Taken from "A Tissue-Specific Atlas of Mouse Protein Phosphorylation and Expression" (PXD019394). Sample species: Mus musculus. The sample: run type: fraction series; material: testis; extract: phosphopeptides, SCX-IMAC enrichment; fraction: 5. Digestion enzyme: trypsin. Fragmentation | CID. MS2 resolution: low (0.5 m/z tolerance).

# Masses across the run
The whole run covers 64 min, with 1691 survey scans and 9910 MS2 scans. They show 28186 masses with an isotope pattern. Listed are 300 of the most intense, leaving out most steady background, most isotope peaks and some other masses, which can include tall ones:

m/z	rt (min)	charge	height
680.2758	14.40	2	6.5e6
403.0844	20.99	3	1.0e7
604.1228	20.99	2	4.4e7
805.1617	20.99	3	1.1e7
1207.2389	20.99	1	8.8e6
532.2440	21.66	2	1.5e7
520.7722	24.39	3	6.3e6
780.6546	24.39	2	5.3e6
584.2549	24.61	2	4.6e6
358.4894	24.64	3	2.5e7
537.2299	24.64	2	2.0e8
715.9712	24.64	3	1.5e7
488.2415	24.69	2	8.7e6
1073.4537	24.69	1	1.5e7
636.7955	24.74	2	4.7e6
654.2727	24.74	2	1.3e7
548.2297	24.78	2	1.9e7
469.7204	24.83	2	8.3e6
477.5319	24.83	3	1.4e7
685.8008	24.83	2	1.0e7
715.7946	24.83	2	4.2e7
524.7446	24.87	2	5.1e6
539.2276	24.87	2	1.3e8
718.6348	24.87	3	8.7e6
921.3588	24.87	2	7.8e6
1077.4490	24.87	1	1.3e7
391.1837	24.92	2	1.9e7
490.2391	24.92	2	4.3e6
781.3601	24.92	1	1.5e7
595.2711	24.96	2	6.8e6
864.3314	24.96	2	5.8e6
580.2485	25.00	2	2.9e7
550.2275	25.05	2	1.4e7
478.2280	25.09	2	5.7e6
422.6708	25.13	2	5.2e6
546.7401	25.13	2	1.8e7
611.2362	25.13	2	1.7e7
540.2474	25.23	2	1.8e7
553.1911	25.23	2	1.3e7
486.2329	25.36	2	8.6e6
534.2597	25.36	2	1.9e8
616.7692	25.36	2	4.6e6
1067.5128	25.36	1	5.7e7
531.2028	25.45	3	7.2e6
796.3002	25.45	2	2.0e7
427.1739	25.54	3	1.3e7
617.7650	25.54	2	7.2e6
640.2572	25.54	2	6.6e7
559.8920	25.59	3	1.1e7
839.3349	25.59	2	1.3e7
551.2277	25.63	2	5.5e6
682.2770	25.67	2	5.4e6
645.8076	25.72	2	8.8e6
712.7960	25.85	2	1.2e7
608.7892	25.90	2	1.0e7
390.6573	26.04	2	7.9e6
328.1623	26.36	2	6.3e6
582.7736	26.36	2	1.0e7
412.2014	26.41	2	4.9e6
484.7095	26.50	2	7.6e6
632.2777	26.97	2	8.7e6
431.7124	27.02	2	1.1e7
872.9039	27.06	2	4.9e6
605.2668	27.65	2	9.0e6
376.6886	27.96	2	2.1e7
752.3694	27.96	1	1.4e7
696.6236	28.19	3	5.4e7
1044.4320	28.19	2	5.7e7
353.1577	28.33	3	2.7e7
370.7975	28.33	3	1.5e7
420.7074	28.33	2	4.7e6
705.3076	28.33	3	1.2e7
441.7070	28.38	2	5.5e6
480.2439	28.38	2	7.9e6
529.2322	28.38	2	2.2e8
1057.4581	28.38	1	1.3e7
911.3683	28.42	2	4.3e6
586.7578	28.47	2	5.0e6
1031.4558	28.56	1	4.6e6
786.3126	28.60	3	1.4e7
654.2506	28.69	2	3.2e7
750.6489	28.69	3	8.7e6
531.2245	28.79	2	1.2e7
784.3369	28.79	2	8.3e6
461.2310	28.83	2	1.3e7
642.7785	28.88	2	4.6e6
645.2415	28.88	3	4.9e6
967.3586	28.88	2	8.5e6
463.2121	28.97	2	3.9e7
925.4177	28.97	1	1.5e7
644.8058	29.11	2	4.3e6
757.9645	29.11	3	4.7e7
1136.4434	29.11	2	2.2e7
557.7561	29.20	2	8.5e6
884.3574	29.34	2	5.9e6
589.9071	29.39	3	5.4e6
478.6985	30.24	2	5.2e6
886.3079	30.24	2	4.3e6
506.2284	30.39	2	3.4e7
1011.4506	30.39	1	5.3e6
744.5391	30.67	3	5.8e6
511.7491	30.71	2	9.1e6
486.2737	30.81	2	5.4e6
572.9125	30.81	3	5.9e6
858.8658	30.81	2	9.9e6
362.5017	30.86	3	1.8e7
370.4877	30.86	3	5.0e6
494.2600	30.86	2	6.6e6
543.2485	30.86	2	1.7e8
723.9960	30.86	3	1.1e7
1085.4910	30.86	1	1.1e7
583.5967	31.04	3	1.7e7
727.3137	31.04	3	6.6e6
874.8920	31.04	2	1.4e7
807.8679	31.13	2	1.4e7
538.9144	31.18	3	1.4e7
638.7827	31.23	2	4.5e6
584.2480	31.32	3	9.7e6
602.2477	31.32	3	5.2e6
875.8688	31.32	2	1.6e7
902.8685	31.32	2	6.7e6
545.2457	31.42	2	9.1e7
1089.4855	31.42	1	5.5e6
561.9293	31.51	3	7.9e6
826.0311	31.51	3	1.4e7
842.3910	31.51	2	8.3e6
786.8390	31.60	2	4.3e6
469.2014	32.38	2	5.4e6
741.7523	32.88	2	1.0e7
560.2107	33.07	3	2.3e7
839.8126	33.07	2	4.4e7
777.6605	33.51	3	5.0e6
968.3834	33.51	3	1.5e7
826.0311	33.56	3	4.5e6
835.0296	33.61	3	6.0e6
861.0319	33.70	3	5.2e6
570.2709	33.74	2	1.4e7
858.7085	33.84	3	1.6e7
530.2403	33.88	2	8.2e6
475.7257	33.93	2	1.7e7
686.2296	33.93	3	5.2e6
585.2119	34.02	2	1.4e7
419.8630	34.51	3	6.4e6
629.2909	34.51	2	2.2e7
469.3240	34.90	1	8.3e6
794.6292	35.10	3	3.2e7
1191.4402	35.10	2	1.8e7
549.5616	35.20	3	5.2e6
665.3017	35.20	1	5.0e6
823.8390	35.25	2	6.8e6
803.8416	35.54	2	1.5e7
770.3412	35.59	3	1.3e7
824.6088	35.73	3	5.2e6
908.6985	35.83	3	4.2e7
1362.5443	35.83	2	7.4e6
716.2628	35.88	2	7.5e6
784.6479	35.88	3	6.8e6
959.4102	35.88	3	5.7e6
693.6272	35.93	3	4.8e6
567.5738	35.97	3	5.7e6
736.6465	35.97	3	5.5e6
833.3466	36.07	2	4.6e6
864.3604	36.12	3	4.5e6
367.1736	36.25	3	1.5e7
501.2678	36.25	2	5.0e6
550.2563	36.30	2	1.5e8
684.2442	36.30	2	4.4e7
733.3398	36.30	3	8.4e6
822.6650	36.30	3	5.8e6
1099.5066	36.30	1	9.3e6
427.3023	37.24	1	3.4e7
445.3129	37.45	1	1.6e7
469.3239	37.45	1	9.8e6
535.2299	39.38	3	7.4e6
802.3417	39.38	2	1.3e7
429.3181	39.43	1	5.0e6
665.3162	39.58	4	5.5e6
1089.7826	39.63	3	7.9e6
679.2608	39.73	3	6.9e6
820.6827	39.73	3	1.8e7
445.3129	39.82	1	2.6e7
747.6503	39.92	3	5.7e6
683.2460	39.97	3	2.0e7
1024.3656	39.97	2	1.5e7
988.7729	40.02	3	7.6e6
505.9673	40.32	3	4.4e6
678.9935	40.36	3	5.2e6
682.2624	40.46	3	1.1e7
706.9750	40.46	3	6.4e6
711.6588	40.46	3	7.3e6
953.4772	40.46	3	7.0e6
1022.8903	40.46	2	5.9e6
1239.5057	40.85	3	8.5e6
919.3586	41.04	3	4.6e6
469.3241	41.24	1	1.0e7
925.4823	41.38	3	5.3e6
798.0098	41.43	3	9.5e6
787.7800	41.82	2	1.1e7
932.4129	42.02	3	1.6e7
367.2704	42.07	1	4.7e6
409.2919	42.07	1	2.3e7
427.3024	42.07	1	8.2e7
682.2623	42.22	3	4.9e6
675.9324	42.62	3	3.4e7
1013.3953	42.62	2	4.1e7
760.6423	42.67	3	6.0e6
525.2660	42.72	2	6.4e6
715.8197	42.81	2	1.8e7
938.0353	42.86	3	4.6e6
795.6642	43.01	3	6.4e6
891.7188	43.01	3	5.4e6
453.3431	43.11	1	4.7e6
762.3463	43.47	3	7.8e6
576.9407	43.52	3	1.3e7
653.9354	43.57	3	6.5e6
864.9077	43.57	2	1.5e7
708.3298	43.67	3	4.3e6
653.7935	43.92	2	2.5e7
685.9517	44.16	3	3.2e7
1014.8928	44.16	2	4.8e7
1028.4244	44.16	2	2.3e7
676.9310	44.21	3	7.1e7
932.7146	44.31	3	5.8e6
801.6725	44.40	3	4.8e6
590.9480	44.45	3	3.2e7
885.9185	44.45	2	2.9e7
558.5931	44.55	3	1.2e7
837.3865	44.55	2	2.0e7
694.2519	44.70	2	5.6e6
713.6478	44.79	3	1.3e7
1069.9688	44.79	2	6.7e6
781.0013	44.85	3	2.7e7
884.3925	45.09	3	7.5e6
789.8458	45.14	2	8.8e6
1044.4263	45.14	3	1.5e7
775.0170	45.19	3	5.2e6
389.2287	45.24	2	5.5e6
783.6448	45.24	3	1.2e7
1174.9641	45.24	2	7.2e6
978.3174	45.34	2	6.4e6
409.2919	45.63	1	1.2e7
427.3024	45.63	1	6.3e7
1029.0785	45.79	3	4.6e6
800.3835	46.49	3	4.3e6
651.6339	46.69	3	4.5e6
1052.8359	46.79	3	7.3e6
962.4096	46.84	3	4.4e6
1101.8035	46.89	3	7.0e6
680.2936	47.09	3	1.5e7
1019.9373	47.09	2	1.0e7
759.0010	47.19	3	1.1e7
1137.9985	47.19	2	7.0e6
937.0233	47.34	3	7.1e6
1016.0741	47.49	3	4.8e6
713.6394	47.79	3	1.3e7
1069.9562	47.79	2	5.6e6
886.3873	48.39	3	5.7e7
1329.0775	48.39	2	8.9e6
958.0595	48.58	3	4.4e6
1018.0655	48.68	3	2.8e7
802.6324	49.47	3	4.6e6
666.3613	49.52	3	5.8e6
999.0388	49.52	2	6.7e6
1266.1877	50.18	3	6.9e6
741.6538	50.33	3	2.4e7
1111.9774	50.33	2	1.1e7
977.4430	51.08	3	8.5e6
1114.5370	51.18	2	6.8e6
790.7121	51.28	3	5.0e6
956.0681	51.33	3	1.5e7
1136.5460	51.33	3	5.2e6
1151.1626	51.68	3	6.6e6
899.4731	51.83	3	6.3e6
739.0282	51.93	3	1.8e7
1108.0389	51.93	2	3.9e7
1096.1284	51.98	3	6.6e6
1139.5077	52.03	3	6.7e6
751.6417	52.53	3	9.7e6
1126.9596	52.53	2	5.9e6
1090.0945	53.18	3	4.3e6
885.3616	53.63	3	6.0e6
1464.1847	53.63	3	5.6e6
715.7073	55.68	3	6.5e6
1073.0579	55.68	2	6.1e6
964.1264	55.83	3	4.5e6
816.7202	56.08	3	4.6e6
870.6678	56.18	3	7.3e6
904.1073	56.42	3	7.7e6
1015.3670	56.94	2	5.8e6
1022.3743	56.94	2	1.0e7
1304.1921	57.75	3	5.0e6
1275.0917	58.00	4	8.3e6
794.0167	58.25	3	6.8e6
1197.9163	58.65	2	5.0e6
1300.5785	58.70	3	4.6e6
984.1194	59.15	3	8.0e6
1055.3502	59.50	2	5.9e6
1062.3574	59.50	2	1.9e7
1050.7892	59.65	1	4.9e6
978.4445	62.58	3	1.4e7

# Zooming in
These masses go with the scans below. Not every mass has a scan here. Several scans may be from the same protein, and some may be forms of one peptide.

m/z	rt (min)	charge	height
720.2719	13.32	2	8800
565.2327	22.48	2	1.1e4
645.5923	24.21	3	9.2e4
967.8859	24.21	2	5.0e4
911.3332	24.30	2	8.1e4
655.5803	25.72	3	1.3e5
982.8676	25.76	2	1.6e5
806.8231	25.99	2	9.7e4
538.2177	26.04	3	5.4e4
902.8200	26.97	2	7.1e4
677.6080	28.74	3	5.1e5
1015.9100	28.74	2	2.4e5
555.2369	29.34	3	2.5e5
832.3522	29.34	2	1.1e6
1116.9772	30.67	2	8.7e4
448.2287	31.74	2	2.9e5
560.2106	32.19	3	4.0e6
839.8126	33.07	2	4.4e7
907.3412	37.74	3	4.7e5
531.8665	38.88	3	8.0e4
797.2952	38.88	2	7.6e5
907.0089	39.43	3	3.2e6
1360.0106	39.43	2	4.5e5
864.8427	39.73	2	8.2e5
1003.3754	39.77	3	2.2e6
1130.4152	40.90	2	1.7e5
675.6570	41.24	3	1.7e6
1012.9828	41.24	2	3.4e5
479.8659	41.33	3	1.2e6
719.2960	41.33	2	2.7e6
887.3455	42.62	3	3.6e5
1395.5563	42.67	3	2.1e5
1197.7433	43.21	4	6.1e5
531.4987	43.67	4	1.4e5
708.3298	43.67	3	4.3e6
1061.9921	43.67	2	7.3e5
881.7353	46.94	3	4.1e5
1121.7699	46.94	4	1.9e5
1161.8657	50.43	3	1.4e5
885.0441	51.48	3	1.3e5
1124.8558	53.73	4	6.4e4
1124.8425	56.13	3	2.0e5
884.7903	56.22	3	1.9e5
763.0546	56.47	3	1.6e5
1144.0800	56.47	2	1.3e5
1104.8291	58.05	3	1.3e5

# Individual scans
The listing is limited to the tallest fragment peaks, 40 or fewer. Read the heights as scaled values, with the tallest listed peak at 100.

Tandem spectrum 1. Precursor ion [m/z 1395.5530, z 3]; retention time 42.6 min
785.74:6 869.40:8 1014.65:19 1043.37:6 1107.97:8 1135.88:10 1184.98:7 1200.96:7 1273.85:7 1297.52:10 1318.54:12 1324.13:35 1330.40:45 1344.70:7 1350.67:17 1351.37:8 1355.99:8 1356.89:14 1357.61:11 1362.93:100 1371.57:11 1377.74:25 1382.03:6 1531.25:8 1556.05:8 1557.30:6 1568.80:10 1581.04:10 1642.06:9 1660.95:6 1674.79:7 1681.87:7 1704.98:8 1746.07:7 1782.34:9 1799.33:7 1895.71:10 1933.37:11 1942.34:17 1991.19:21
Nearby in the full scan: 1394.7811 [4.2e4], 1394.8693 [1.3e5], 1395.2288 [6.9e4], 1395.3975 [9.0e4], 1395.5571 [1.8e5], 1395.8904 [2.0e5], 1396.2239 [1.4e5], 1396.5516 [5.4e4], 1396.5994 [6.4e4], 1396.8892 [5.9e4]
Peak labels: no ion series assigned
Peptide: no confident match

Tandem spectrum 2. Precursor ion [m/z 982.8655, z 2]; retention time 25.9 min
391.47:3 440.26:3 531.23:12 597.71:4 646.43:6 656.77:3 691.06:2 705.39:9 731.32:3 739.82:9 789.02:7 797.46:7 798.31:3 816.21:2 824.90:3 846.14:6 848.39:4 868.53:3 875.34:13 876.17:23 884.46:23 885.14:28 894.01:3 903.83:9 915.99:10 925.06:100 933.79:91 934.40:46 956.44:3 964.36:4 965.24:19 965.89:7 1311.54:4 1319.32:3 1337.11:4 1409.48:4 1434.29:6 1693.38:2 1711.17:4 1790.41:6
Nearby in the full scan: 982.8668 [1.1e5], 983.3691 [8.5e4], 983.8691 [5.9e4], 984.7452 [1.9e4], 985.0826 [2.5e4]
Peak labels: 933.79 = parent-H3PO4²⁺, 885.14 = y7-H2O, 531.23 = y4, 903.83 = y14²⁺, 739.82 = y12-H3PO4²⁺, 705.39 = y11²⁺, 646.43 = y5, 1434.29 = b12, 1790.41 = b15, 1409.48 = y11, 1311.54 = y11-H3PO4, 964.36 = b9-H3PO4, 1319.32 = b11
Peptide: GTDDS(ph)PKNS(ph)QEDLQDR - 99%
From: Transcription elongation factor A protein-like 3 (Tceal3, Q8R0A5) (or a close relative)

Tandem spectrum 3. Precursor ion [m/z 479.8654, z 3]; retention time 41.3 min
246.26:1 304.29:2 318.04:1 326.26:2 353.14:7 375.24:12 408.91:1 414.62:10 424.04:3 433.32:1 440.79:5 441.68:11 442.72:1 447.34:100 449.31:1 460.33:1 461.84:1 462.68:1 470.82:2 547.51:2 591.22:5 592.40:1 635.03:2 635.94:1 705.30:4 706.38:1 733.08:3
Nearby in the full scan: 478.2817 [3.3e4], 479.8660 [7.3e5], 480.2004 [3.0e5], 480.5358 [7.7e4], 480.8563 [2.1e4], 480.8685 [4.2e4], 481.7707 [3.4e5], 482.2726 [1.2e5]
Peak labels: 447.34 = parent-H3PO4³⁺, 375.24 = b6-H3PO4²⁺, 353.14 = y6²⁺, 591.22 = y5, 440.79 = b7-H3PO4²⁺, 705.30 = y6, 424.04 = b6²⁺, 733.08 = b5, 635.03 = b5-H3PO4, 592.40 = y5 isotope, 635.94 = b5-H3PO4 isotope, 706.38 = y6 isotope
Peptide: S(ph)RES(ph)LNMDVVK - 99%
From: Kinesin light chain 1 (Klc1, O88447)

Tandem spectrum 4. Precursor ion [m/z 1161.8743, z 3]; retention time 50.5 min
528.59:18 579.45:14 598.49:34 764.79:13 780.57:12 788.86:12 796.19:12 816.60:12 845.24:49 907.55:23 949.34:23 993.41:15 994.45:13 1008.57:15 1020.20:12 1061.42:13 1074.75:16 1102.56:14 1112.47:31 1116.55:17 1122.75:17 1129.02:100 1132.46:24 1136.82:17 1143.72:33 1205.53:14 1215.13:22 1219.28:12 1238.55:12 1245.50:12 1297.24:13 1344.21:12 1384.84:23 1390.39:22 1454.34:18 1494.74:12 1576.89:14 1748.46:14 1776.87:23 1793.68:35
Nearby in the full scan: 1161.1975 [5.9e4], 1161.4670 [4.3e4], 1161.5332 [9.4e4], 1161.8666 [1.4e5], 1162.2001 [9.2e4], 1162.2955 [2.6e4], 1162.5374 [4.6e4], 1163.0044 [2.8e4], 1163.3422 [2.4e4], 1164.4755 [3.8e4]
Peak labels: 1129.02 = parent-H3PO4³⁺, 1793.68 = b20, 598.49 = y5, 1132.46 = b13-H2O or y34³⁺, 949.34 = b10, 1454.34 = y29²⁺, 1074.75 = y20²⁺, 579.45 = y10-H3PO4²⁺, 1238.55 = y24²⁺ or y10-NH3, 1494.74 = y13, 816.60 = b18-H2O²⁺, 796.19 = y15-H3PO4²⁺ or y14²⁺, 1245.50 = b14-H2O
Peptide: SPGAFDMSGVGGSLAESVGSPPPAATPT(ph)PT(ph)PPTRK at M+2 - 20% or SPGAFDMSGVGGSLAESVGSPPPAAT(ph)PTPT(ph)PPTRK at M+2 - 20% or SPGAFDMSGVGGSLAES(ph)VGS(ph)PPPAATPTPTPPTRK at M+2 - 15% or SPGAFDMSGVGGSLAESVGSPPPAAT(ph)PT(ph)PTPPTRK at M+2 - 10%
The doubt is over which residue is modified.
From: Epsin-1 (Epn1, Q80VP1), if the peptide is right

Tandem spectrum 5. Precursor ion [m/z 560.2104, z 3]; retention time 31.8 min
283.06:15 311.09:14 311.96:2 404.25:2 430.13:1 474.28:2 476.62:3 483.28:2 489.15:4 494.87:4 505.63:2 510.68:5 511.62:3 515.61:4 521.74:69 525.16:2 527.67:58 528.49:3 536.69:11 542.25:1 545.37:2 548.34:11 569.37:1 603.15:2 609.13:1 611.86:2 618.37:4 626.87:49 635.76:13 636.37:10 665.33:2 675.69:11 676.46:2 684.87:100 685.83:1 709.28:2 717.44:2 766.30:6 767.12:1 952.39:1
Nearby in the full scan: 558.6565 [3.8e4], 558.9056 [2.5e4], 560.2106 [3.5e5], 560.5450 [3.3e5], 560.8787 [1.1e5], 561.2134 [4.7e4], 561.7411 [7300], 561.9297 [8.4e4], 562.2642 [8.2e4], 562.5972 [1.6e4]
Peak labels: 684.87 = y12²⁺, 527.67 = parent-H3PO4³⁺, 283.06 = a2, 311.09 = b2, 635.76 = y12-H3PO4²⁺, 675.69 = y12-H2O²⁺, 766.30 = y13²⁺, 510.68 = y10-H3PO4²⁺, 717.44 = y13-H3PO4²⁺, 474.28 = b3, 709.28 = y7-H3PO4
Peptide: FYYSS(ph)GSSS(ph)PTHAK - 45% or FYYS(ph)SGSSS(ph)PTHAK - 15% or FYYSSGS(ph)SS(ph)PTHAK - 10% or FYYSS(ph)GSS(ph)SPTHAK - 5%
The doubt is over which residue is modified.
From: Claudin-11 (Cldn11, Q60771), if the peptide is right

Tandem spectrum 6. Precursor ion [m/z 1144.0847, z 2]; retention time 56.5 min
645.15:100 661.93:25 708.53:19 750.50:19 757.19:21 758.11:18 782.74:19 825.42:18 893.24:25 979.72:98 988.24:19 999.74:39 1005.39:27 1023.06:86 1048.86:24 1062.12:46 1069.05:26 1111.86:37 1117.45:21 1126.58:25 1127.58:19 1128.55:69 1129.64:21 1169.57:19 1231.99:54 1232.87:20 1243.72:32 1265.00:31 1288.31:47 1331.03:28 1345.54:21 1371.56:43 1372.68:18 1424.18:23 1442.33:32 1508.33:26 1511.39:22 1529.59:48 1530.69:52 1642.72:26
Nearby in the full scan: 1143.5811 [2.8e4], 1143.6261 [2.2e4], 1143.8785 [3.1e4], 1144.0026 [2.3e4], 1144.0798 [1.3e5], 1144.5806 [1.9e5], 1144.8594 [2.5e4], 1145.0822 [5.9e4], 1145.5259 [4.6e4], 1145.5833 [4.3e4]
Peak labels: 645.15 = b6, 979.72 = y18²⁺, 1023.06 = y19²⁺, 1128.55 = y10, 1530.69 = y14 isotope, 1529.59 = y14, 1288.31 = b12, 1371.56 = y12, 1243.72 = y11, 1442.33 = y13, 1642.72 = y15, 1345.54 = b13, 1129.64 = y10 isotope, 708.53 = y6, 1372.68 = y12 isotope
Peptide: (ac)-AESPAFLSAKDEGSFAYLTIK - 99%
From: Damage-control phosphatase ARMT1 (Armt1, A6H630)

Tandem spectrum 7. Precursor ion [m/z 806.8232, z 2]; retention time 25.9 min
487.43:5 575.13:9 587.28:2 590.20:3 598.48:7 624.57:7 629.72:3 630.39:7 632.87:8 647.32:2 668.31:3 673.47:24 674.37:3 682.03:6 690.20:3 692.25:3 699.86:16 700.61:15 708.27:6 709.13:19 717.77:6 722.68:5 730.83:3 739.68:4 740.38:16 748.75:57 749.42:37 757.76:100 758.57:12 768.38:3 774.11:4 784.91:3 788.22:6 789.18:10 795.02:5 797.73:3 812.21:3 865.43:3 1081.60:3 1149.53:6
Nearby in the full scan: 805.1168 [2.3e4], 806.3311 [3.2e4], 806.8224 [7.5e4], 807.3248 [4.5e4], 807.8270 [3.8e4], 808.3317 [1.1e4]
Peak labels: 757.76 = parent-H3PO4²⁺, 632.87 = y11-H3PO4²⁺, 598.48 = y10²⁺, 487.43 = y4, 668.31 = y5, 1081.60 = y9
Peptide: YSS(ph)NGNLET(ph)PSKR - 85% or YSS(ph)NGNLETPS(ph)KR - 10%
The doubt is over which residue is modified.
From: Occludin (Ocln, Q61146)

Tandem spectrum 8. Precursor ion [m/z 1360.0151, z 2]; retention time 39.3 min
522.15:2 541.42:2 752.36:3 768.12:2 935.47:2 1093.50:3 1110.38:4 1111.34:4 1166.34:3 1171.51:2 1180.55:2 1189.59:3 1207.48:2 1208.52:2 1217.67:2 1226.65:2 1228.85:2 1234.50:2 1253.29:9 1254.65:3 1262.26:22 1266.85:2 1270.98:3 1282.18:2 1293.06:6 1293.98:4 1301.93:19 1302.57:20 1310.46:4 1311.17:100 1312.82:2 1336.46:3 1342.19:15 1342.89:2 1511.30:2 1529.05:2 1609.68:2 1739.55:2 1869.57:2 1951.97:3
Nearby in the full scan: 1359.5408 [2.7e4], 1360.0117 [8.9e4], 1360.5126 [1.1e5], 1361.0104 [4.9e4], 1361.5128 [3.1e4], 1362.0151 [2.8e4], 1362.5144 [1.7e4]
Peak labels: 1311.17 = parent-H3PO4²⁺, 1301.93 = y22-H2O²⁺ or y22-NH3²⁺, 1310.46 = y22²⁺, 1110.38 = y10, 1189.59 = y20²⁺, 1093.50 = y10-NH3, 752.36 = b6, 1234.50 = b10
Peptide: VIENT(ph)DGS(ph)EEEMDARDSDFNGTK - 90%
From: Myosin-11 (Myh11, O08638)

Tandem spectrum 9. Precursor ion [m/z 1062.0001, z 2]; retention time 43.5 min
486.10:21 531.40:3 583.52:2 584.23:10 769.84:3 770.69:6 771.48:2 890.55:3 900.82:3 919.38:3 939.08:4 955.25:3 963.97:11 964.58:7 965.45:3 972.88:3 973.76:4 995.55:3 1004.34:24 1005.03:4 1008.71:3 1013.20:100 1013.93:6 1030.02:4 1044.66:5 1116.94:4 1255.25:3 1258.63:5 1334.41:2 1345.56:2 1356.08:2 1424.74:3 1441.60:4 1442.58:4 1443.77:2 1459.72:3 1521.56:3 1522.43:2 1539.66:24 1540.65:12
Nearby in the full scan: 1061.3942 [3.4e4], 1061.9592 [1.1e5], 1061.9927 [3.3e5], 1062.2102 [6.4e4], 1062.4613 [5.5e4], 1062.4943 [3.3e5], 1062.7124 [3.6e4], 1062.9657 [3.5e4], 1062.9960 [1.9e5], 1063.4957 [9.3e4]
Peak labels: 1013.20 = parent-H3PO4²⁺, 1539.66 = y15, 486.10 = b4-H3PO4, 1540.65 = y15 isotope, 584.23 = b4, 939.08 = y17²⁺, 1442.58 = y14, 1521.56 = b13, 1424.74 = y14-H2O, 531.40 = y5, 955.25 = b8-NH3, 919.38 = y9-H2O, 1345.56 = y13, 1443.77 = y14 isotope, 1522.43 = b13 isotope, 583.52 = b5-H3PO4
Peptide: MDRT(ph)PPPPTLS(ph)PAAVTVGR - 85%
From: Polyhomeotic-like protein 3 (Phc3, Q8CHP6)

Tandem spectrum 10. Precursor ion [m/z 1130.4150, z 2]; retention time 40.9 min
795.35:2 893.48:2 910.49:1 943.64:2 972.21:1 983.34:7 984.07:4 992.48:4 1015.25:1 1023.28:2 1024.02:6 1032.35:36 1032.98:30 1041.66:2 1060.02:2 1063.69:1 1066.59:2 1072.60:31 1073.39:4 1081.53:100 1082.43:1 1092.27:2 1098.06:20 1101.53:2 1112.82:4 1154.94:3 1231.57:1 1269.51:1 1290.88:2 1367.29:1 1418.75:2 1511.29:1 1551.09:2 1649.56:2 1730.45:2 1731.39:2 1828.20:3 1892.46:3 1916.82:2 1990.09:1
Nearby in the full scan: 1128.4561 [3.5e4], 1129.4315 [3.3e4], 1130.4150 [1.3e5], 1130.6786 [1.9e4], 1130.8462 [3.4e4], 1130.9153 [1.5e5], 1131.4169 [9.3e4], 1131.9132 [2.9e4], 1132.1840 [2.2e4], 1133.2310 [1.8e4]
Peak labels: 1081.53 = parent-H3PO4²⁺, 893.48 = b8, 1916.82 = b17-H3PO4, 795.35 = b8-H3PO4, 1649.56 = y13, 910.49 = b9-H3PO4, 1269.51 = y11-H3PO4
Peptide: RLGNGIS(ph)DDLS(ph)S(ph)EEDGEAR - 80%
From: Protein PHTF1 (Phtf1, Q9QZ09), if the peptide is right

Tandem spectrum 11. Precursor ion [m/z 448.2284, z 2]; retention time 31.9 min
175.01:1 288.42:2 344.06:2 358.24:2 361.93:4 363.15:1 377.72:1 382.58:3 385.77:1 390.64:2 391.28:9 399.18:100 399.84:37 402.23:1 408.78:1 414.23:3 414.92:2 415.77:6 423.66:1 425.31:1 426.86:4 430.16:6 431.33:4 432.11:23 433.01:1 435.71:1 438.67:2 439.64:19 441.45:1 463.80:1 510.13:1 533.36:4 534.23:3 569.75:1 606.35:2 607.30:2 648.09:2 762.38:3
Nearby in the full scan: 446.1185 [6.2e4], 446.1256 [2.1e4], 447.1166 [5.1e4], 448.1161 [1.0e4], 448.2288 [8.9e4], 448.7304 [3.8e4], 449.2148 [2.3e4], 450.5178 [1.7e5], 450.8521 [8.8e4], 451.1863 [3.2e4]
Peak labels: no ion series assigned
Peptide: no reliable match

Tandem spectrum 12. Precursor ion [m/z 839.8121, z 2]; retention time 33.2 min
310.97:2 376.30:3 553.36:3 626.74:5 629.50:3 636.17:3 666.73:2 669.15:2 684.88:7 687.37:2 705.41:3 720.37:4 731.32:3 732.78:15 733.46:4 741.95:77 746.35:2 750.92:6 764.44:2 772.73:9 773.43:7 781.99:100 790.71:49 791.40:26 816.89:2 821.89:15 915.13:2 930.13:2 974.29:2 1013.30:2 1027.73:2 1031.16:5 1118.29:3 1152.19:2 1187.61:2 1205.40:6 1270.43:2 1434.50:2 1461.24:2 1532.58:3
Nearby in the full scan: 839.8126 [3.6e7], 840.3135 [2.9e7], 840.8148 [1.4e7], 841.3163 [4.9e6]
Peak labels: 790.71 = parent-H3PO4²⁺, 684.88 = y12²⁺, 720.37 = y6, 731.32 = b12²⁺, 553.36 = y5, 1118.29 = y10, 1532.58 = b13, 705.41 = b6, 1013.30 = y9-H2O, 1270.43 = y12-H3PO4, 764.44 = a7, 1187.61 = y11-H2O, 687.37 = b6-H2O, 974.29 = y8, 1434.50 = b13-H3PO4
Peptide: FYYSSGSS(ph)S(ph)PTHAK - 45% or FYYSSGS(ph)SS(ph)PTHAK - 45%
The doubt is over which residue is modified.
From: Claudin-11 (Cldn11, Q60771)

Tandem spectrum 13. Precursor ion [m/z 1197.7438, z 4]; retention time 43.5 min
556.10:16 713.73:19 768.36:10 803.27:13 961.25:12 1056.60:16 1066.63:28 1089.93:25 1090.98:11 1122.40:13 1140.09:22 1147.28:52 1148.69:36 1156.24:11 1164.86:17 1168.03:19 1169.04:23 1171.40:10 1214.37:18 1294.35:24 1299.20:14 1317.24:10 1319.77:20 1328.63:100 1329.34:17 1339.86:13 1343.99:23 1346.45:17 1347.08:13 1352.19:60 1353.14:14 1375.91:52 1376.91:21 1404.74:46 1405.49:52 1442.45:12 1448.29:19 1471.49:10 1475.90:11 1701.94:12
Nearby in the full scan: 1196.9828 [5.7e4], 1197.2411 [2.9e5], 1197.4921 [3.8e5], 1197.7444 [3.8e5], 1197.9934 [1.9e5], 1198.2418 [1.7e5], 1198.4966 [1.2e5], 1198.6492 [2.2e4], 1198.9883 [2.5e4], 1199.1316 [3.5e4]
Peak labels: no ion series assigned
Peptide: unidentified

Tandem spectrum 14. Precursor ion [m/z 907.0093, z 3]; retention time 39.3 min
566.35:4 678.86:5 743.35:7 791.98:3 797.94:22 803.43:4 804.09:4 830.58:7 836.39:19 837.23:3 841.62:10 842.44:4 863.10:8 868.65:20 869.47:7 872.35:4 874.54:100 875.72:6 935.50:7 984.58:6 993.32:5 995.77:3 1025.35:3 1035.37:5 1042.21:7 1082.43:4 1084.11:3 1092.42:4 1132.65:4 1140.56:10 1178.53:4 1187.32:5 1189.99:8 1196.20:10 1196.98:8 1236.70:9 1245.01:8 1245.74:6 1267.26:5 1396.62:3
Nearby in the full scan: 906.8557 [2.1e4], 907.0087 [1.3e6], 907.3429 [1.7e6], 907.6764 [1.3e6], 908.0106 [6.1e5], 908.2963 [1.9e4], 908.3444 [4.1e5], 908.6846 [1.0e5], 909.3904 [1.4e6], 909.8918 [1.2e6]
Peak labels: 874.54 = parent-H3PO4³⁺, 836.39 = y21³⁺, 1140.56 = y20-H3PO4²⁺, 841.62 = y22-H3PO4³⁺, 1236.70 = b21²⁺, 1245.01 = y21-H2O²⁺, 935.50 = y17-H3PO4²⁺, 1042.21 = y18²⁺, 743.35 = y13²⁺, 984.58 = y17²⁺, 678.86 = y12²⁺, 1187.32 = b21-H3PO4²⁺, 1132.65 = y19²⁺, 1092.42 = y10-H2O, 872.35 = y15²⁺, 566.35 = y5, 791.98 = b14-H3PO4²⁺, 1396.62 = b12-H3PO4
Peptide: VIENT(ph)DGS(ph)EEEMDARDSDFNGTK - 90% or VIENT(ph)DGSEEEMDARDS(ph)DFNGTK - 5%
The doubt is over which residue is modified.
From: Myosin-11 (Myh11, O08638)

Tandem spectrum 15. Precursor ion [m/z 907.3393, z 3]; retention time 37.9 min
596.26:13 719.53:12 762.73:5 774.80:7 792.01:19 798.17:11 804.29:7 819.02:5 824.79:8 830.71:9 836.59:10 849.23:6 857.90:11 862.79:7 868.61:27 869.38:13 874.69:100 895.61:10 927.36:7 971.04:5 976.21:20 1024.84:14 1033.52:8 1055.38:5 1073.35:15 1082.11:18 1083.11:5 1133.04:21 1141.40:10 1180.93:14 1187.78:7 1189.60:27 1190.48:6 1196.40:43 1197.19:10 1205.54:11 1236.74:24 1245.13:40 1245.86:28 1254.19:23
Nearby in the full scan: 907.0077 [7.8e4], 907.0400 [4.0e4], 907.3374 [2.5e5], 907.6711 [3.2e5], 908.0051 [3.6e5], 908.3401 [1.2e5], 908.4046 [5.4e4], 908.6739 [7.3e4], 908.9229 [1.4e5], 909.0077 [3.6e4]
Peak labels: 874.69 = parent-H3PO4³⁺, 1133.04 = y19²⁺, 792.01 = b14-H2O²⁺, 1180.93 = y20-H2O²⁺, 1024.84 = y17²⁺, 596.26 = y10²⁺, 719.53 = y12²⁺, 1205.54 = y21-H3PO4²⁺, 1033.52 = y18-H3PO4²⁺, 774.80 = y13-H2O²⁺, 849.23 = y7, 971.04 = b17-H2O²⁺
Peptide: VIENTDGS(ph)EEEMDARDSDFN(deam)GT(ph)K - 85%
From: Myosin-11 (Myh11, O08638)

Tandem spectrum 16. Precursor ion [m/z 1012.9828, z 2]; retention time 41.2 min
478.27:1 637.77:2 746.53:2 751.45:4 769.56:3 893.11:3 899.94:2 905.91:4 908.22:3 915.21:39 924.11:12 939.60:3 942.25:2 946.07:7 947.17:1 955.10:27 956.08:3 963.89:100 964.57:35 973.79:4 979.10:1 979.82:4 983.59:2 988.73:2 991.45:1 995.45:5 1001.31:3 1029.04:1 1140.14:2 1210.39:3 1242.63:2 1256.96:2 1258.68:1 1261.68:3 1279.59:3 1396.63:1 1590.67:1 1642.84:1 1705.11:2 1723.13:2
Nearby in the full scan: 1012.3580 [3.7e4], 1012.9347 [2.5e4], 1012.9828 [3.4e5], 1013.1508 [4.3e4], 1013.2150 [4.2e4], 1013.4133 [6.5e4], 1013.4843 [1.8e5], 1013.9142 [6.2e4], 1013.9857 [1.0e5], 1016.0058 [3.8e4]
Peak labels: 963.89 = parent-H3PO4²⁺, 769.56 = y6, 939.60 = y8-H3PO4, 1261.68 = y10-H2O, 988.73 = b8, 1723.13 = b14, 746.53 = b6
Peptide: (pyro)-QRS(ph)PTILETS(ph)PQQIRK - 90%
From: Androglobin (Adgb, G3UZ78)

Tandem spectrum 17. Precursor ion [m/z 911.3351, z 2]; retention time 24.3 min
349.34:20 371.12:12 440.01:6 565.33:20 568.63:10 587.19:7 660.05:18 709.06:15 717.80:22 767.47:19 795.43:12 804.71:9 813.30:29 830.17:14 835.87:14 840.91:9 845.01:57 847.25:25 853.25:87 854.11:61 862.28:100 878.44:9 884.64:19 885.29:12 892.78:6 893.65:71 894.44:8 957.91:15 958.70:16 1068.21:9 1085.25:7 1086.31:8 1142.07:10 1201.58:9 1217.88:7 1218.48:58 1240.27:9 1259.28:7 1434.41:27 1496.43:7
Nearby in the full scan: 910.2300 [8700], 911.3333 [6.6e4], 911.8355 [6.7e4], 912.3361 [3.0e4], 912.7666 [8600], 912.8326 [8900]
Peak labels: 862.28 = parent-H3PO4²⁺, 1218.48 = y10, 1434.41 = y12, 847.25 = y7 or b7, 717.80 = y12²⁺, 565.33 = y5, 349.34 = y3, 767.47 = y13²⁺, 830.17 = y7-NH3 or b7-NH3, 371.12 = b3-NH3, 1240.27 = b10-NH3, 1086.31 = y9-NH3, 587.19 = b5-NH3, 1085.25 = y9-H2O
Peptide: QC(cam)VSEDQQS(ph)DSESSR - 90% or QC(cam)VSEDQQSDS(ph)ESSR - 5%
The doubt is over which residue is modified.
From: T-complex protein 11-like protein 2 (Tcp11l2, Q8K1H7)

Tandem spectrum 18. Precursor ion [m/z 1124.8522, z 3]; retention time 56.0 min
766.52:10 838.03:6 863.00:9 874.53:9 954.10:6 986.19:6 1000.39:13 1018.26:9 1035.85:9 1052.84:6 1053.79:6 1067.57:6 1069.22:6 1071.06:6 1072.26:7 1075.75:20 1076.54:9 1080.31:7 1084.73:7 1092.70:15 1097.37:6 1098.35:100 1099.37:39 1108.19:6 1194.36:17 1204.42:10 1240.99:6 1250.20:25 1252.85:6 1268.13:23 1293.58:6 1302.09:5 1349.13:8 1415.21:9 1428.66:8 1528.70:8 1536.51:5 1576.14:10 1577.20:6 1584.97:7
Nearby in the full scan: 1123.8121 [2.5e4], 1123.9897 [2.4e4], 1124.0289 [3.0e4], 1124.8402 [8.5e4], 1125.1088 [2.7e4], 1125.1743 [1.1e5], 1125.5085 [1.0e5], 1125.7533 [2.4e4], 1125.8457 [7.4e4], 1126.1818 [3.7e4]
Peak labels: 1098.35 = b9, 1099.37 = b9 isotope, 1250.20 = b23²⁺, 1268.13 = y24²⁺, 1194.36 = y23²⁺, 1000.39 = b9-H3PO4, 1576.14 = b29-H2O²⁺, 1204.42 = y11, 1415.21 = b26²⁺, 874.53 = y8, 1035.85 = b20-H3PO4²⁺ or b19²⁺, 1528.70 = b28²⁺ or y29-H3PO4²⁺, 1293.58 = b24²⁺, 1097.37 = b10-H3PO4, 1240.99 = b23-H2O²⁺, 1536.51 = b29-H3PO4²⁺
Peptide: AFS(ph)HDSIFIPDGGAESEQTVQAMSQDNILGK - 60% or AFSHDS(ph)IFIPDGGAESEQTVQAMSQDNILGK - 30%
The doubt is over which residue is modified.
From: Capping protein-inhibiting regulator of actin dynamics (Cracd, Q5PR69)

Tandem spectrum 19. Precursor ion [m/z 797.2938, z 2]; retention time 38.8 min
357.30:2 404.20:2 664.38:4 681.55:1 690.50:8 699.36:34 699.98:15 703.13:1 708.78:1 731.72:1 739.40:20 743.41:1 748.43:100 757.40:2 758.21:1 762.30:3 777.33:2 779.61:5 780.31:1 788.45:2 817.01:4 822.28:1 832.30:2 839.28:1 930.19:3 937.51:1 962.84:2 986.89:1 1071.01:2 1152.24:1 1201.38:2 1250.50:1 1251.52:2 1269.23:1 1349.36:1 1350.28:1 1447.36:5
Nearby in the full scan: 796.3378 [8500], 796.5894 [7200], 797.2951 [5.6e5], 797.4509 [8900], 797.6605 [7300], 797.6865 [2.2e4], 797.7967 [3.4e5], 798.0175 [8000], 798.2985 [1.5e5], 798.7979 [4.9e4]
Peak labels: 748.43 = parent-H3PO4²⁺, 699.98 = y12²⁺, 1447.36 = b13, 664.38 = y6, 817.01 = b7, 930.19 = b8, 788.45 = parent-H2O²⁺, 357.30 = y3-H2O, 832.30 = b8-H3PO4, 1349.36 = b13-H3PO4
Peptide: HGAS(ph)S(ph)GC(cam)LGTMEVK - 99%
From: Partitioning defective 6 homolog beta (Pard6b, Q9JK83)

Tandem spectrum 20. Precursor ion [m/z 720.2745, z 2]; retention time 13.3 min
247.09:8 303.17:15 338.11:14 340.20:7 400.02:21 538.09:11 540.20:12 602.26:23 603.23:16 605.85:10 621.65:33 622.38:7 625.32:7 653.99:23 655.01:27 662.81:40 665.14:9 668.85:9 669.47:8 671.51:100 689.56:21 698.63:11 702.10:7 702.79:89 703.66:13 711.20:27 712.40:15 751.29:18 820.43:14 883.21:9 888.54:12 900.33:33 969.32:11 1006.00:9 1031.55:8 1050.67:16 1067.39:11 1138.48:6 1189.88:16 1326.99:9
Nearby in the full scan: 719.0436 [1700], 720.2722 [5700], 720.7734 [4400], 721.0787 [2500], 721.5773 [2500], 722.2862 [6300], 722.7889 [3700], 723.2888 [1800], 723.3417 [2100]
Peak labels: 671.51 = parent-H3PO4²⁺, 900.33 = y8, 711.20 = parent-H2O²⁺, 602.26 = y5, 689.56 = y6, 751.29 = b6, 303.17 = y2, 540.20 = b4, 1067.39 = y9, 969.32 = y9-H3PO4
Peptide: C(cam)PDS(ph)PNSGQNQR - 90%
From: Protein hinderin (Kiaa1328, Q6NZK5)

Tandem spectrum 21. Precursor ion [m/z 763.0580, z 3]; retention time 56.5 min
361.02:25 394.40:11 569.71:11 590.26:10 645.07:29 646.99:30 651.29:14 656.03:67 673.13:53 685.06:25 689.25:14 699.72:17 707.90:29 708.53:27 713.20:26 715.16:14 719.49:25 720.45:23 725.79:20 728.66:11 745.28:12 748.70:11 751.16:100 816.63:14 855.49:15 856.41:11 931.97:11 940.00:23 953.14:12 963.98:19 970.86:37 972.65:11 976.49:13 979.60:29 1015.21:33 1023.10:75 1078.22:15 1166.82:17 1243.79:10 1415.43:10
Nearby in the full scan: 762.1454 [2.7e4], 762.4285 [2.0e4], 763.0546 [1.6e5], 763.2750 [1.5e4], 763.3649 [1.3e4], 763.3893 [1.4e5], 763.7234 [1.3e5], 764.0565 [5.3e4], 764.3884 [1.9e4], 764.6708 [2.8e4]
Peak labels: 1023.10 = y19²⁺, 673.13 = b13²⁺, 707.90 = b14-H2O²⁺, 645.07 = b6 or b12²⁺, 979.60 = y18²⁺, 708.53 = y6 or b14-NH3²⁺, 361.02 = y3, 963.98 = b18²⁺, 855.49 = y7
Peptide: (ac)-AESPAFLSAKDEGSFAYLTIK - 90%
From: Damage-control phosphatase ARMT1 (Armt1, A6H630)

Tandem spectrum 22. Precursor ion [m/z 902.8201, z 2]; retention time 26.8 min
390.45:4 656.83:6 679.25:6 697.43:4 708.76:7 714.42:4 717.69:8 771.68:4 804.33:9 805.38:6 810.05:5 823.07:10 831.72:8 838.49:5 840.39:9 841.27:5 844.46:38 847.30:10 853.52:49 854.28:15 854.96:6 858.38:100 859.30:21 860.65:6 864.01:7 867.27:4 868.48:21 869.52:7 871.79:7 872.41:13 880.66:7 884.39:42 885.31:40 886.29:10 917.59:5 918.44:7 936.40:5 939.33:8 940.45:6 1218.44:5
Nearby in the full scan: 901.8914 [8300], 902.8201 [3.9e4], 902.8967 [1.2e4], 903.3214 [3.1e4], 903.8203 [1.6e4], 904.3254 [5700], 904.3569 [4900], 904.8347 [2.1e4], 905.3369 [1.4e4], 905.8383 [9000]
Peak labels: 853.52 = parent-H3PO4²⁺, 847.30 = y7, 717.69 = y12²⁺, 1218.44 = y10
Peptide: (pyro)-QC(cam)VSEDQQSDS(ph)ESSR - 20% or (pyro)-QC(cam)VSEDQQSDSES(ph)SR - 15% or (pyro)-QC(cam)VSEDQQSDSESS(ph)R - 15% or (pyro)-QC(cam)VSEDQQS(ph)DSESSR - 10%
The doubt is over which residue is modified.
From: T-complex protein 11-like protein 2 (Tcp11l2, Q8K1H7), if the peptide is right

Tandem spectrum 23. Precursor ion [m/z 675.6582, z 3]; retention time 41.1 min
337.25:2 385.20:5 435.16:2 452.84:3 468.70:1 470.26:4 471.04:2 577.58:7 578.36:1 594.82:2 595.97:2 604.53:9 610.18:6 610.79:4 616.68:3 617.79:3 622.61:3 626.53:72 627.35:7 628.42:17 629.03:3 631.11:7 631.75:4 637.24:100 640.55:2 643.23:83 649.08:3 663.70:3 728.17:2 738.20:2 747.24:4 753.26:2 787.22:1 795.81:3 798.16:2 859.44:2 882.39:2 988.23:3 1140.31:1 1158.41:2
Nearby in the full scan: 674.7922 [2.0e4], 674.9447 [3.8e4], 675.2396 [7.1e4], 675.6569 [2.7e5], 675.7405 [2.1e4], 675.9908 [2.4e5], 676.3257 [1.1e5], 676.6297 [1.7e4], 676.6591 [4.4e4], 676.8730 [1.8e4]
Peak labels: 643.23 = parent-H3PO4³⁺, 628.42 = b11-H3PO4²⁺, 385.20 = y6²⁺, 470.26 = y8-H3PO4²⁺, 640.55 = y10²⁺, 337.25 = b3-H3PO4, 1158.41 = b10-H3PO4, 435.16 = b3, 859.44 = b7
Peptide: (pyro)-QRS(ph)PTILETS(ph)PQQIRK - 90%
From: Androglobin (Adgb, G3UZ78)

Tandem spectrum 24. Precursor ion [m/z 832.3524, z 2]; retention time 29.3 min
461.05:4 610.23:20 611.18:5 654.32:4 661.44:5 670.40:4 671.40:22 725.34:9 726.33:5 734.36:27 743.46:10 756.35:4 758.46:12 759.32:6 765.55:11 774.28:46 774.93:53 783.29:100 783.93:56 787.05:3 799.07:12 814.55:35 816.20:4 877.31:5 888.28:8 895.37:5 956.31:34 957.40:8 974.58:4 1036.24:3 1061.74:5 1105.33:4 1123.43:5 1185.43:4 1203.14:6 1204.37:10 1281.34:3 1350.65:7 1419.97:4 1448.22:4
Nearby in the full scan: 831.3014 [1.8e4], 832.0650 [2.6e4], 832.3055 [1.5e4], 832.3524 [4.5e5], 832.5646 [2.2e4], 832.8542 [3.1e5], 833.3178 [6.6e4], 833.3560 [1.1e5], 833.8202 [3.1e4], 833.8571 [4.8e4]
Peak labels: 783.29 = parent-H3PO4²⁺, 956.31 = y9, 671.40 = y6, 610.23 = b6-H3PO4, 758.46 = y7, 957.40 = y9 isotope, 888.28 = b8-H2O, 1350.65 = y13-H3PO4, 759.32 = y7 isotope, 1123.43 = y10, 611.18 = b6-H3PO4 isotope, 895.37 = b9-H3PO4, 654.32 = y6-NH3, 461.05 = y4, 1185.43 = b11-H2O, 787.05 = b7-H2O, 1281.34 = y12
Peptide: KSS(ph)TGS(ph)PTSPINAEK - 55% or KS(ph)STGS(ph)PTSPINAEK - 25% or KSST(ph)GS(ph)PTSPINAEK - 15%
The doubt is over which residue is modified.
From: Myosin light chain kinase, smooth muscle (Mylk, Q6PDN3)

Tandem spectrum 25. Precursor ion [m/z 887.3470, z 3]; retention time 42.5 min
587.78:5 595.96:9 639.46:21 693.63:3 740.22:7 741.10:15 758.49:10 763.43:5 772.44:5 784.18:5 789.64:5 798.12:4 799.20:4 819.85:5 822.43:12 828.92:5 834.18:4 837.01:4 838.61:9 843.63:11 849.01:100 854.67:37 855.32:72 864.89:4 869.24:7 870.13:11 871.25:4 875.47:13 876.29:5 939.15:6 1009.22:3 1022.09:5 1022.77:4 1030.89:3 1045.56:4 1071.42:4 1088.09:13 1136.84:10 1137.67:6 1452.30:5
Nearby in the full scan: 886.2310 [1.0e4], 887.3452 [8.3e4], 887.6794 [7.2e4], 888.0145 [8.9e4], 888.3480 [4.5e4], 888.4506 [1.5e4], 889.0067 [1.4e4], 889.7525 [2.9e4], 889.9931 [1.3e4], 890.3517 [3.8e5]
Peak labels: no ion series assigned
Peptide: no reliable match

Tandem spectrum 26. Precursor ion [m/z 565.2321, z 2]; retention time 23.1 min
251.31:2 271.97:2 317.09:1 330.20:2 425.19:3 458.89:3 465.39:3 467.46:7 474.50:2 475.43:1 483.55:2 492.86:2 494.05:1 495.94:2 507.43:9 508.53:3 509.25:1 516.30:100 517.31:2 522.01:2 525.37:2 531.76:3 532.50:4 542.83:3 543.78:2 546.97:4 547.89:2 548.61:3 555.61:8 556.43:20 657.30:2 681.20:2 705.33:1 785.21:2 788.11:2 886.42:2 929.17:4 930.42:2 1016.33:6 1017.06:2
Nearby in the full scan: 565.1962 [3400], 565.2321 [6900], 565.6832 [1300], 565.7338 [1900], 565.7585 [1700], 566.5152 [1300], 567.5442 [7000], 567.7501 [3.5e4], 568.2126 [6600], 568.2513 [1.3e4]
Peak labels: 516.30 = parent-H3PO4²⁺, 556.43 = parent-H2O²⁺, 1016.33 = y9, 929.17 = y8, 465.39 = y8²⁺, 425.19 = y3, 785.21 = y6
Peptide: ISGSEC(cam)AT(ph)PK - 95%
From: Transcription initiation factor TFIID subunit 3 (Taf3, Q5HZG4)

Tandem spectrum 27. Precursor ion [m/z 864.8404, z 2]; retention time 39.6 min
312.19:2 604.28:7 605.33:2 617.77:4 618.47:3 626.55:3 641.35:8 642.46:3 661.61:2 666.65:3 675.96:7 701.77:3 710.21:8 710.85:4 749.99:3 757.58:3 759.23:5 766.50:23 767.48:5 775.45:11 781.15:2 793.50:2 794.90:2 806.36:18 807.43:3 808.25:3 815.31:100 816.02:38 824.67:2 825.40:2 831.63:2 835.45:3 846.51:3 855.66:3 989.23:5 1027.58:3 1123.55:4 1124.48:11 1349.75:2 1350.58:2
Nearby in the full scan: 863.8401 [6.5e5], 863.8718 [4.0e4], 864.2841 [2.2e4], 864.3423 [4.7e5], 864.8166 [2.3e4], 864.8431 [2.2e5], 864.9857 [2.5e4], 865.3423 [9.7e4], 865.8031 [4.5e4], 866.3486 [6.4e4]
Peak labels: 815.31 = parent-H3PO4²⁺, 710.21 = y6-H3PO4 or y12-H3PO4²⁺, 641.35 = y5, 604.28 = b5, 1123.55 = y9, 808.25 = y6, 642.46 = y5 isotope, 605.33 = b5 isotope, 312.19 = y2
Peptide: LPS(ph)PEPSMS(ph)PTMHR at M+2 - 95%
From: Centriolar coiled-coil protein of 110 kDa (Ccp110, Q7TSH4)

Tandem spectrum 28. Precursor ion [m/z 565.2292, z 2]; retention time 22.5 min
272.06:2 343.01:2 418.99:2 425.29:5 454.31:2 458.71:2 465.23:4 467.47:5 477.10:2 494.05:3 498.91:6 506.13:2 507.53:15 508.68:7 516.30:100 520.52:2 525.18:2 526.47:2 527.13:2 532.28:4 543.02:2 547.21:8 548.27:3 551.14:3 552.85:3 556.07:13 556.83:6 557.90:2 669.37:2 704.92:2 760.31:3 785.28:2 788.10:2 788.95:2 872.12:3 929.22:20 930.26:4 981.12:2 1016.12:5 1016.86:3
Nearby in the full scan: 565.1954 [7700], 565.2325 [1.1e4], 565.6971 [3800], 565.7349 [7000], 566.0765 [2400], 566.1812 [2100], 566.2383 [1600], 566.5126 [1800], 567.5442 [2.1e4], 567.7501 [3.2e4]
The same precursor as scan 26. Recurring here: that scan's y3, y6, y8, y8²⁺ and y9.
Peak labels: 516.30 = parent-H3PO4²⁺, 929.22 = y8, 556.07 = parent-H2O²⁺, 1016.12 = y9, 425.29 = y3, 930.26 = y8 isotope, 465.23 = y8²⁺, 872.12 = y7, 785.28 = y6
Peptide: ISGSEC(cam)AT(ph)PK - 85%
From: Transcription initiation factor TFIID subunit 3 (Taf3, Q5HZG4)

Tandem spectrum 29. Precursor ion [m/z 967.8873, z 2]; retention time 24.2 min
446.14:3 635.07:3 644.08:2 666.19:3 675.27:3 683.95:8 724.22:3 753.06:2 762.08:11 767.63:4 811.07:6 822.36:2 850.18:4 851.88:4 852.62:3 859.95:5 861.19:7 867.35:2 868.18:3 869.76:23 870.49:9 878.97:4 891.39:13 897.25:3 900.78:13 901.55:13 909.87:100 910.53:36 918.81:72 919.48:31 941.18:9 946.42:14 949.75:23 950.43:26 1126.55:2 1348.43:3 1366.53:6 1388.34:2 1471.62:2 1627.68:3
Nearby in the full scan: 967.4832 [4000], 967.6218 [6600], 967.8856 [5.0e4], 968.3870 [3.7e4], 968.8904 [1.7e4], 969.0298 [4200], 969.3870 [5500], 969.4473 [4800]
Peak labels: 918.81 = parent-H3PO4²⁺, 946.42 = y9, 891.39 = b8-H3PO4, 762.08 = y7 or y14-H3PO4²⁺, 683.95 = y12²⁺, 1366.53 = y12, 811.07 = y14²⁺, 675.27 = y6, 1348.43 = y12-H2O, 724.22 = b7-H3PO4, 666.19 = b6, 446.14 = y4, 1388.34 = b12, 822.36 = b7, 1471.62 = b13-H2O
Peptide: AENSS(ph)PRS(ph)PSSQTPSSR - 90% or AENS(ph)SPRS(ph)PSSQTPSSR - 5%
The doubt is over which residue is modified.
From: Denticleless protein homolog (Dtl, Q3TLR7)

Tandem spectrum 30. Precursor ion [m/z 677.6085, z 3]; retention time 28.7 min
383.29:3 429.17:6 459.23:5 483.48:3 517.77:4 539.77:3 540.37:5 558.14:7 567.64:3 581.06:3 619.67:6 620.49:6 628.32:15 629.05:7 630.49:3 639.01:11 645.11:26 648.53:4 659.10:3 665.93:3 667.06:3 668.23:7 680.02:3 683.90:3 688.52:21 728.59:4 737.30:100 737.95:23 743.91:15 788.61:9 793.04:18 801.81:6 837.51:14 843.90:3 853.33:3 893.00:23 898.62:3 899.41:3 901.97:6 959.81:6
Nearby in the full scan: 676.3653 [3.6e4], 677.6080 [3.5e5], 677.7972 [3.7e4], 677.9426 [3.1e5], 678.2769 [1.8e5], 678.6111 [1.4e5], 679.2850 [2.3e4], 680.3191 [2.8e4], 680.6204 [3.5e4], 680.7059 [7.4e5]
Peak labels: 737.30 = y13²⁺, 645.11 = parent-H3PO4³⁺, 893.00 = y16-H2O²⁺, 688.52 = y13-H3PO4²⁺ or y12²⁺, 793.04 = y14-H2O²⁺, 837.51 = y15²⁺, 788.61 = y15-H3PO4²⁺, 558.14 = b5, 901.97 = y16²⁺, 429.17 = b4, 801.81 = y14²⁺, 517.77 = y10-H3PO4²⁺, 483.48 = y9²⁺
Peptide: LDEAEPEDS(ph)GGS(ph)PGKVQR - 90%
From: Cholesin (Chlsn, Q9CXL3)

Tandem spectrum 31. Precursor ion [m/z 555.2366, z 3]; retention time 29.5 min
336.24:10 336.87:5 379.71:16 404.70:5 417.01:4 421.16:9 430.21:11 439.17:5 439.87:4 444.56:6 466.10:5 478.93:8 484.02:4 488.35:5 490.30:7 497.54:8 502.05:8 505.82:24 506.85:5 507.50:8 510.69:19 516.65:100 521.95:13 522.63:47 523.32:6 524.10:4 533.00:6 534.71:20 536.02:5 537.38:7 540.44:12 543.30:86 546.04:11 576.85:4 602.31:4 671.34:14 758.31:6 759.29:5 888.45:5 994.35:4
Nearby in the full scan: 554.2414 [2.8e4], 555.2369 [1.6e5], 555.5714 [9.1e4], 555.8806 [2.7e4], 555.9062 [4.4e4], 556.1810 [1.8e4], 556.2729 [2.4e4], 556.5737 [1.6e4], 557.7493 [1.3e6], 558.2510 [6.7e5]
Peak labels: 522.63 = parent-H3PO4³⁺, 379.71 = y7²⁺, 671.34 = y6, 430.21 = y8²⁺, 546.04 = b10²⁺, 336.24 = y6²⁺, 421.16 = y8-H2O²⁺, 497.54 = b9²⁺, 478.93 = y9²⁺, 758.31 = y7, 466.10 = b4-H2O, 404.70 = b8-H3PO4²⁺, 484.02 = b4, 602.31 = b11²⁺
Peptide: KS(ph)STGS(ph)PTSPINAEK - 35% or KSS(ph)TGS(ph)PTSPINAEK - 25% or KS(ph)S(ph)TGSPTSPINAEK - 15% or KSST(ph)GS(ph)PTSPINAEK - 10%
The doubt is over which residue is modified.
From: Myosin light chain kinase, smooth muscle (Mylk, Q6PDN3)

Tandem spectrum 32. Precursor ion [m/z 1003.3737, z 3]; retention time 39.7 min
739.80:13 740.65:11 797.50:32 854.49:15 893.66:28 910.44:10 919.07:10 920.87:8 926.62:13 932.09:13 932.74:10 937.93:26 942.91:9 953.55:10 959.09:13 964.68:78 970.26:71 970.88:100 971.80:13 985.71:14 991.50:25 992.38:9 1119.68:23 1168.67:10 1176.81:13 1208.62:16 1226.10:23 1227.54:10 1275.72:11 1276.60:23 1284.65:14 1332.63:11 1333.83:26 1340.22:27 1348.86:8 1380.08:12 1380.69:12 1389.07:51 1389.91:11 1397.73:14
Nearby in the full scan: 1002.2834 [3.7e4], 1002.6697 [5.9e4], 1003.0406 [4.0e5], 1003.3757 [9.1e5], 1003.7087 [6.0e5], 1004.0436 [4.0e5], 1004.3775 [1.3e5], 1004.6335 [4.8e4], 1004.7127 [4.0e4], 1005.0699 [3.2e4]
Peak labels: 1389.07 = y24-H2O²⁺, 797.50 = y14²⁺, 1333.83 = y23²⁺, 1276.60 = y22²⁺, 1226.10 = y21²⁺, 1208.62 = b20²⁺, 854.49 = y8, 1284.65 = y23-H3PO4²⁺, 739.80 = y13²⁺, 1380.69 = y13-H3PO4, 1168.67 = y20²⁺, 942.91 = y17-H3PO4²⁺
Peptide: VIENTDGS(ph)EEEMDARDS(ph)DFN(deam)GTKASE at M+1 - 75%
From: Myosin-11 (Myh11, O08638), if the peptide is right

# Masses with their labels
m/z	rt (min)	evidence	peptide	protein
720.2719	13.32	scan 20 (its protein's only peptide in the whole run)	C(cam)PDS(ph)PNSGQNQR	Kiaa1328 (rests on one peptide)
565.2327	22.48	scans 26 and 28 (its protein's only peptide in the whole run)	ISGSEC(cam)AT(ph)PK	Taf3 (rests on one peptide)
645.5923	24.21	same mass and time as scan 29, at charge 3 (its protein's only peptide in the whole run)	AENSS(ph)PRS(ph)PSSQTPSSR (site uncertain)	Dtl (rests on one peptide)
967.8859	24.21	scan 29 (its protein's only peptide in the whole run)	AENSS(ph)PRS(ph)PSSQTPSSR (site uncertain)	Dtl (rests on one peptide)
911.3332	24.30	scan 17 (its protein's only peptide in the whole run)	QC(cam)VSEDQQS(ph)DSESSR (site uncertain)	Tcp11l2 (rests on one peptide)
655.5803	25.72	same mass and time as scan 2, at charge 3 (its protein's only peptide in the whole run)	GTDDS(ph)PKNS(ph)QEDLQDR	Tceal3 (or a close relative) (rests on one peptide)
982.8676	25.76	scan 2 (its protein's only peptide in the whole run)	GTDDS(ph)PKNS(ph)QEDLQDR	Tceal3 (or a close relative) (rests on one peptide)
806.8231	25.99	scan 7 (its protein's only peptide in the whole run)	YSS(ph)NGNLET(ph)PSKR (site uncertain)	Ocln (rests on one peptide)
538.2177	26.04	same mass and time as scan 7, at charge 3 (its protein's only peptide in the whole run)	YSS(ph)NGNLET(ph)PSKR (site uncertain)	Ocln (rests on one peptide)
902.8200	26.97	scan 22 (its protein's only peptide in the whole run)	(pyro)-QC(cam)VSEDQQSDS(ph)ESSR (only a guess)	Tcp11l2, if the peptide is right (rests on one peptide)
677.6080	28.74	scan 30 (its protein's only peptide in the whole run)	LDEAEPEDS(ph)GGS(ph)PGKVQR	Chlsn (rests on one peptide)
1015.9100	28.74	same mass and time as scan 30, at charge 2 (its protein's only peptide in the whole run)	LDEAEPEDS(ph)GGS(ph)PGKVQR	Chlsn (rests on one peptide)
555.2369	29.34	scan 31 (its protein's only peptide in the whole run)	KS(ph)STGS(ph)PTSPINAEK (site uncertain)	Mylk (rests on one peptide)
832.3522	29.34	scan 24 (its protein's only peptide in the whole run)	KSS(ph)TGS(ph)PTSPINAEK (site uncertain)	Mylk (rests on one peptide)
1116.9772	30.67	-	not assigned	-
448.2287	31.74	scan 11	not assigned	-
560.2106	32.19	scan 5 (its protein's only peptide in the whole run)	FYYSS(ph)GSSS(ph)PTHAK (only a guess)	Cldn11, if the peptide is right (rests on one peptide)
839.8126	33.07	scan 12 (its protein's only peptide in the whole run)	FYYSSGSS(ph)S(ph)PTHAK (site uncertain)	Cldn11 (rests on one peptide)
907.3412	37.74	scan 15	VIENTDGS(ph)EEEMDARDSDFN(deam)GT(ph)K	Myh11
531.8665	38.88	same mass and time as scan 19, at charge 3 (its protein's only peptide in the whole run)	HGAS(ph)S(ph)GC(cam)LGTMEVK	Pard6b (rests on one peptide)
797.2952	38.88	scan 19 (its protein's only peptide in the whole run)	HGAS(ph)S(ph)GC(cam)LGTMEVK	Pard6b (rests on one peptide)
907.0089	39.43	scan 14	VIENT(ph)DGS(ph)EEEMDARDSDFNGTK (site uncertain)	Myh11
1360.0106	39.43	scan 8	VIENT(ph)DGS(ph)EEEMDARDSDFNGTK	Myh11
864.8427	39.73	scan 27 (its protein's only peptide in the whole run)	LPS(ph)PEPSMS(ph)PTMHR at M+2	Ccp110 (rests on one peptide)
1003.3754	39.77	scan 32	VIENTDGS(ph)EEEMDARDS(ph)DFN(deam)GTKASE at M+1 (uncertain)	Myh11, if the peptide is right
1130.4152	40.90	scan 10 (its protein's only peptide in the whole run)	RLGNGIS(ph)DDLS(ph)S(ph)EEDGEAR (uncertain)	Phtf1, if the peptide is right (rests on one peptide)
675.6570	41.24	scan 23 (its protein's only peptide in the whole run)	(pyro)-QRS(ph)PTILETS(ph)PQQIRK	Adgb (rests on one peptide)
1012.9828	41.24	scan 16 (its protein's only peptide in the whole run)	(pyro)-QRS(ph)PTILETS(ph)PQQIRK	Adgb (rests on one peptide)
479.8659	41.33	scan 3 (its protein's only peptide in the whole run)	S(ph)RES(ph)LNMDVVK	Klc1 (rests on one peptide)
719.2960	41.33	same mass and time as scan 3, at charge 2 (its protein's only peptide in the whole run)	S(ph)RES(ph)LNMDVVK	Klc1 (rests on one peptide)
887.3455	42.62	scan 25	not assigned	-
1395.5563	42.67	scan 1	not assigned	-
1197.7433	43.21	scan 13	not assigned	-
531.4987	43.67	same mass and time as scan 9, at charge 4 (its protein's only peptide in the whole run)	MDRT(ph)PPPPTLS(ph)PAAVTVGR	Phc3 (rests on one peptide)
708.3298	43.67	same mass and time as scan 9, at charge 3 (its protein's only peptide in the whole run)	MDRT(ph)PPPPTLS(ph)PAAVTVGR	Phc3 (rests on one peptide)
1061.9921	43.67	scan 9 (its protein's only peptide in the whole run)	MDRT(ph)PPPPTLS(ph)PAAVTVGR	Phc3 (rests on one peptide)
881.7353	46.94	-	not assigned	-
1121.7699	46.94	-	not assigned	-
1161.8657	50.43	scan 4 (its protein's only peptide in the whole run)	SPGAFDMSGVGGSLAESVGSPPPAATPT(ph)PT(ph)PPTRK at M+2 (only a guess)	Epn1, if the peptide is right (rests on one peptide)
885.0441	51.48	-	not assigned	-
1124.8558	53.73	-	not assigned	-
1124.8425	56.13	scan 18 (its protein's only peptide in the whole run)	AFS(ph)HDSIFIPDGGAESEQTVQAMSQDNILGK (site uncertain)	Cracd (rests on one peptide)
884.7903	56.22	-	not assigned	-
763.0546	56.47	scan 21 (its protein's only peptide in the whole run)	(ac)-AESPAFLSAKDEGSFAYLTIK	Armt1 (rests on one peptide)
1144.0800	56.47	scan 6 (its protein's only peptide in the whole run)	(ac)-AESPAFLSAKDEGSFAYLTIK	Armt1 (rests on one peptide)
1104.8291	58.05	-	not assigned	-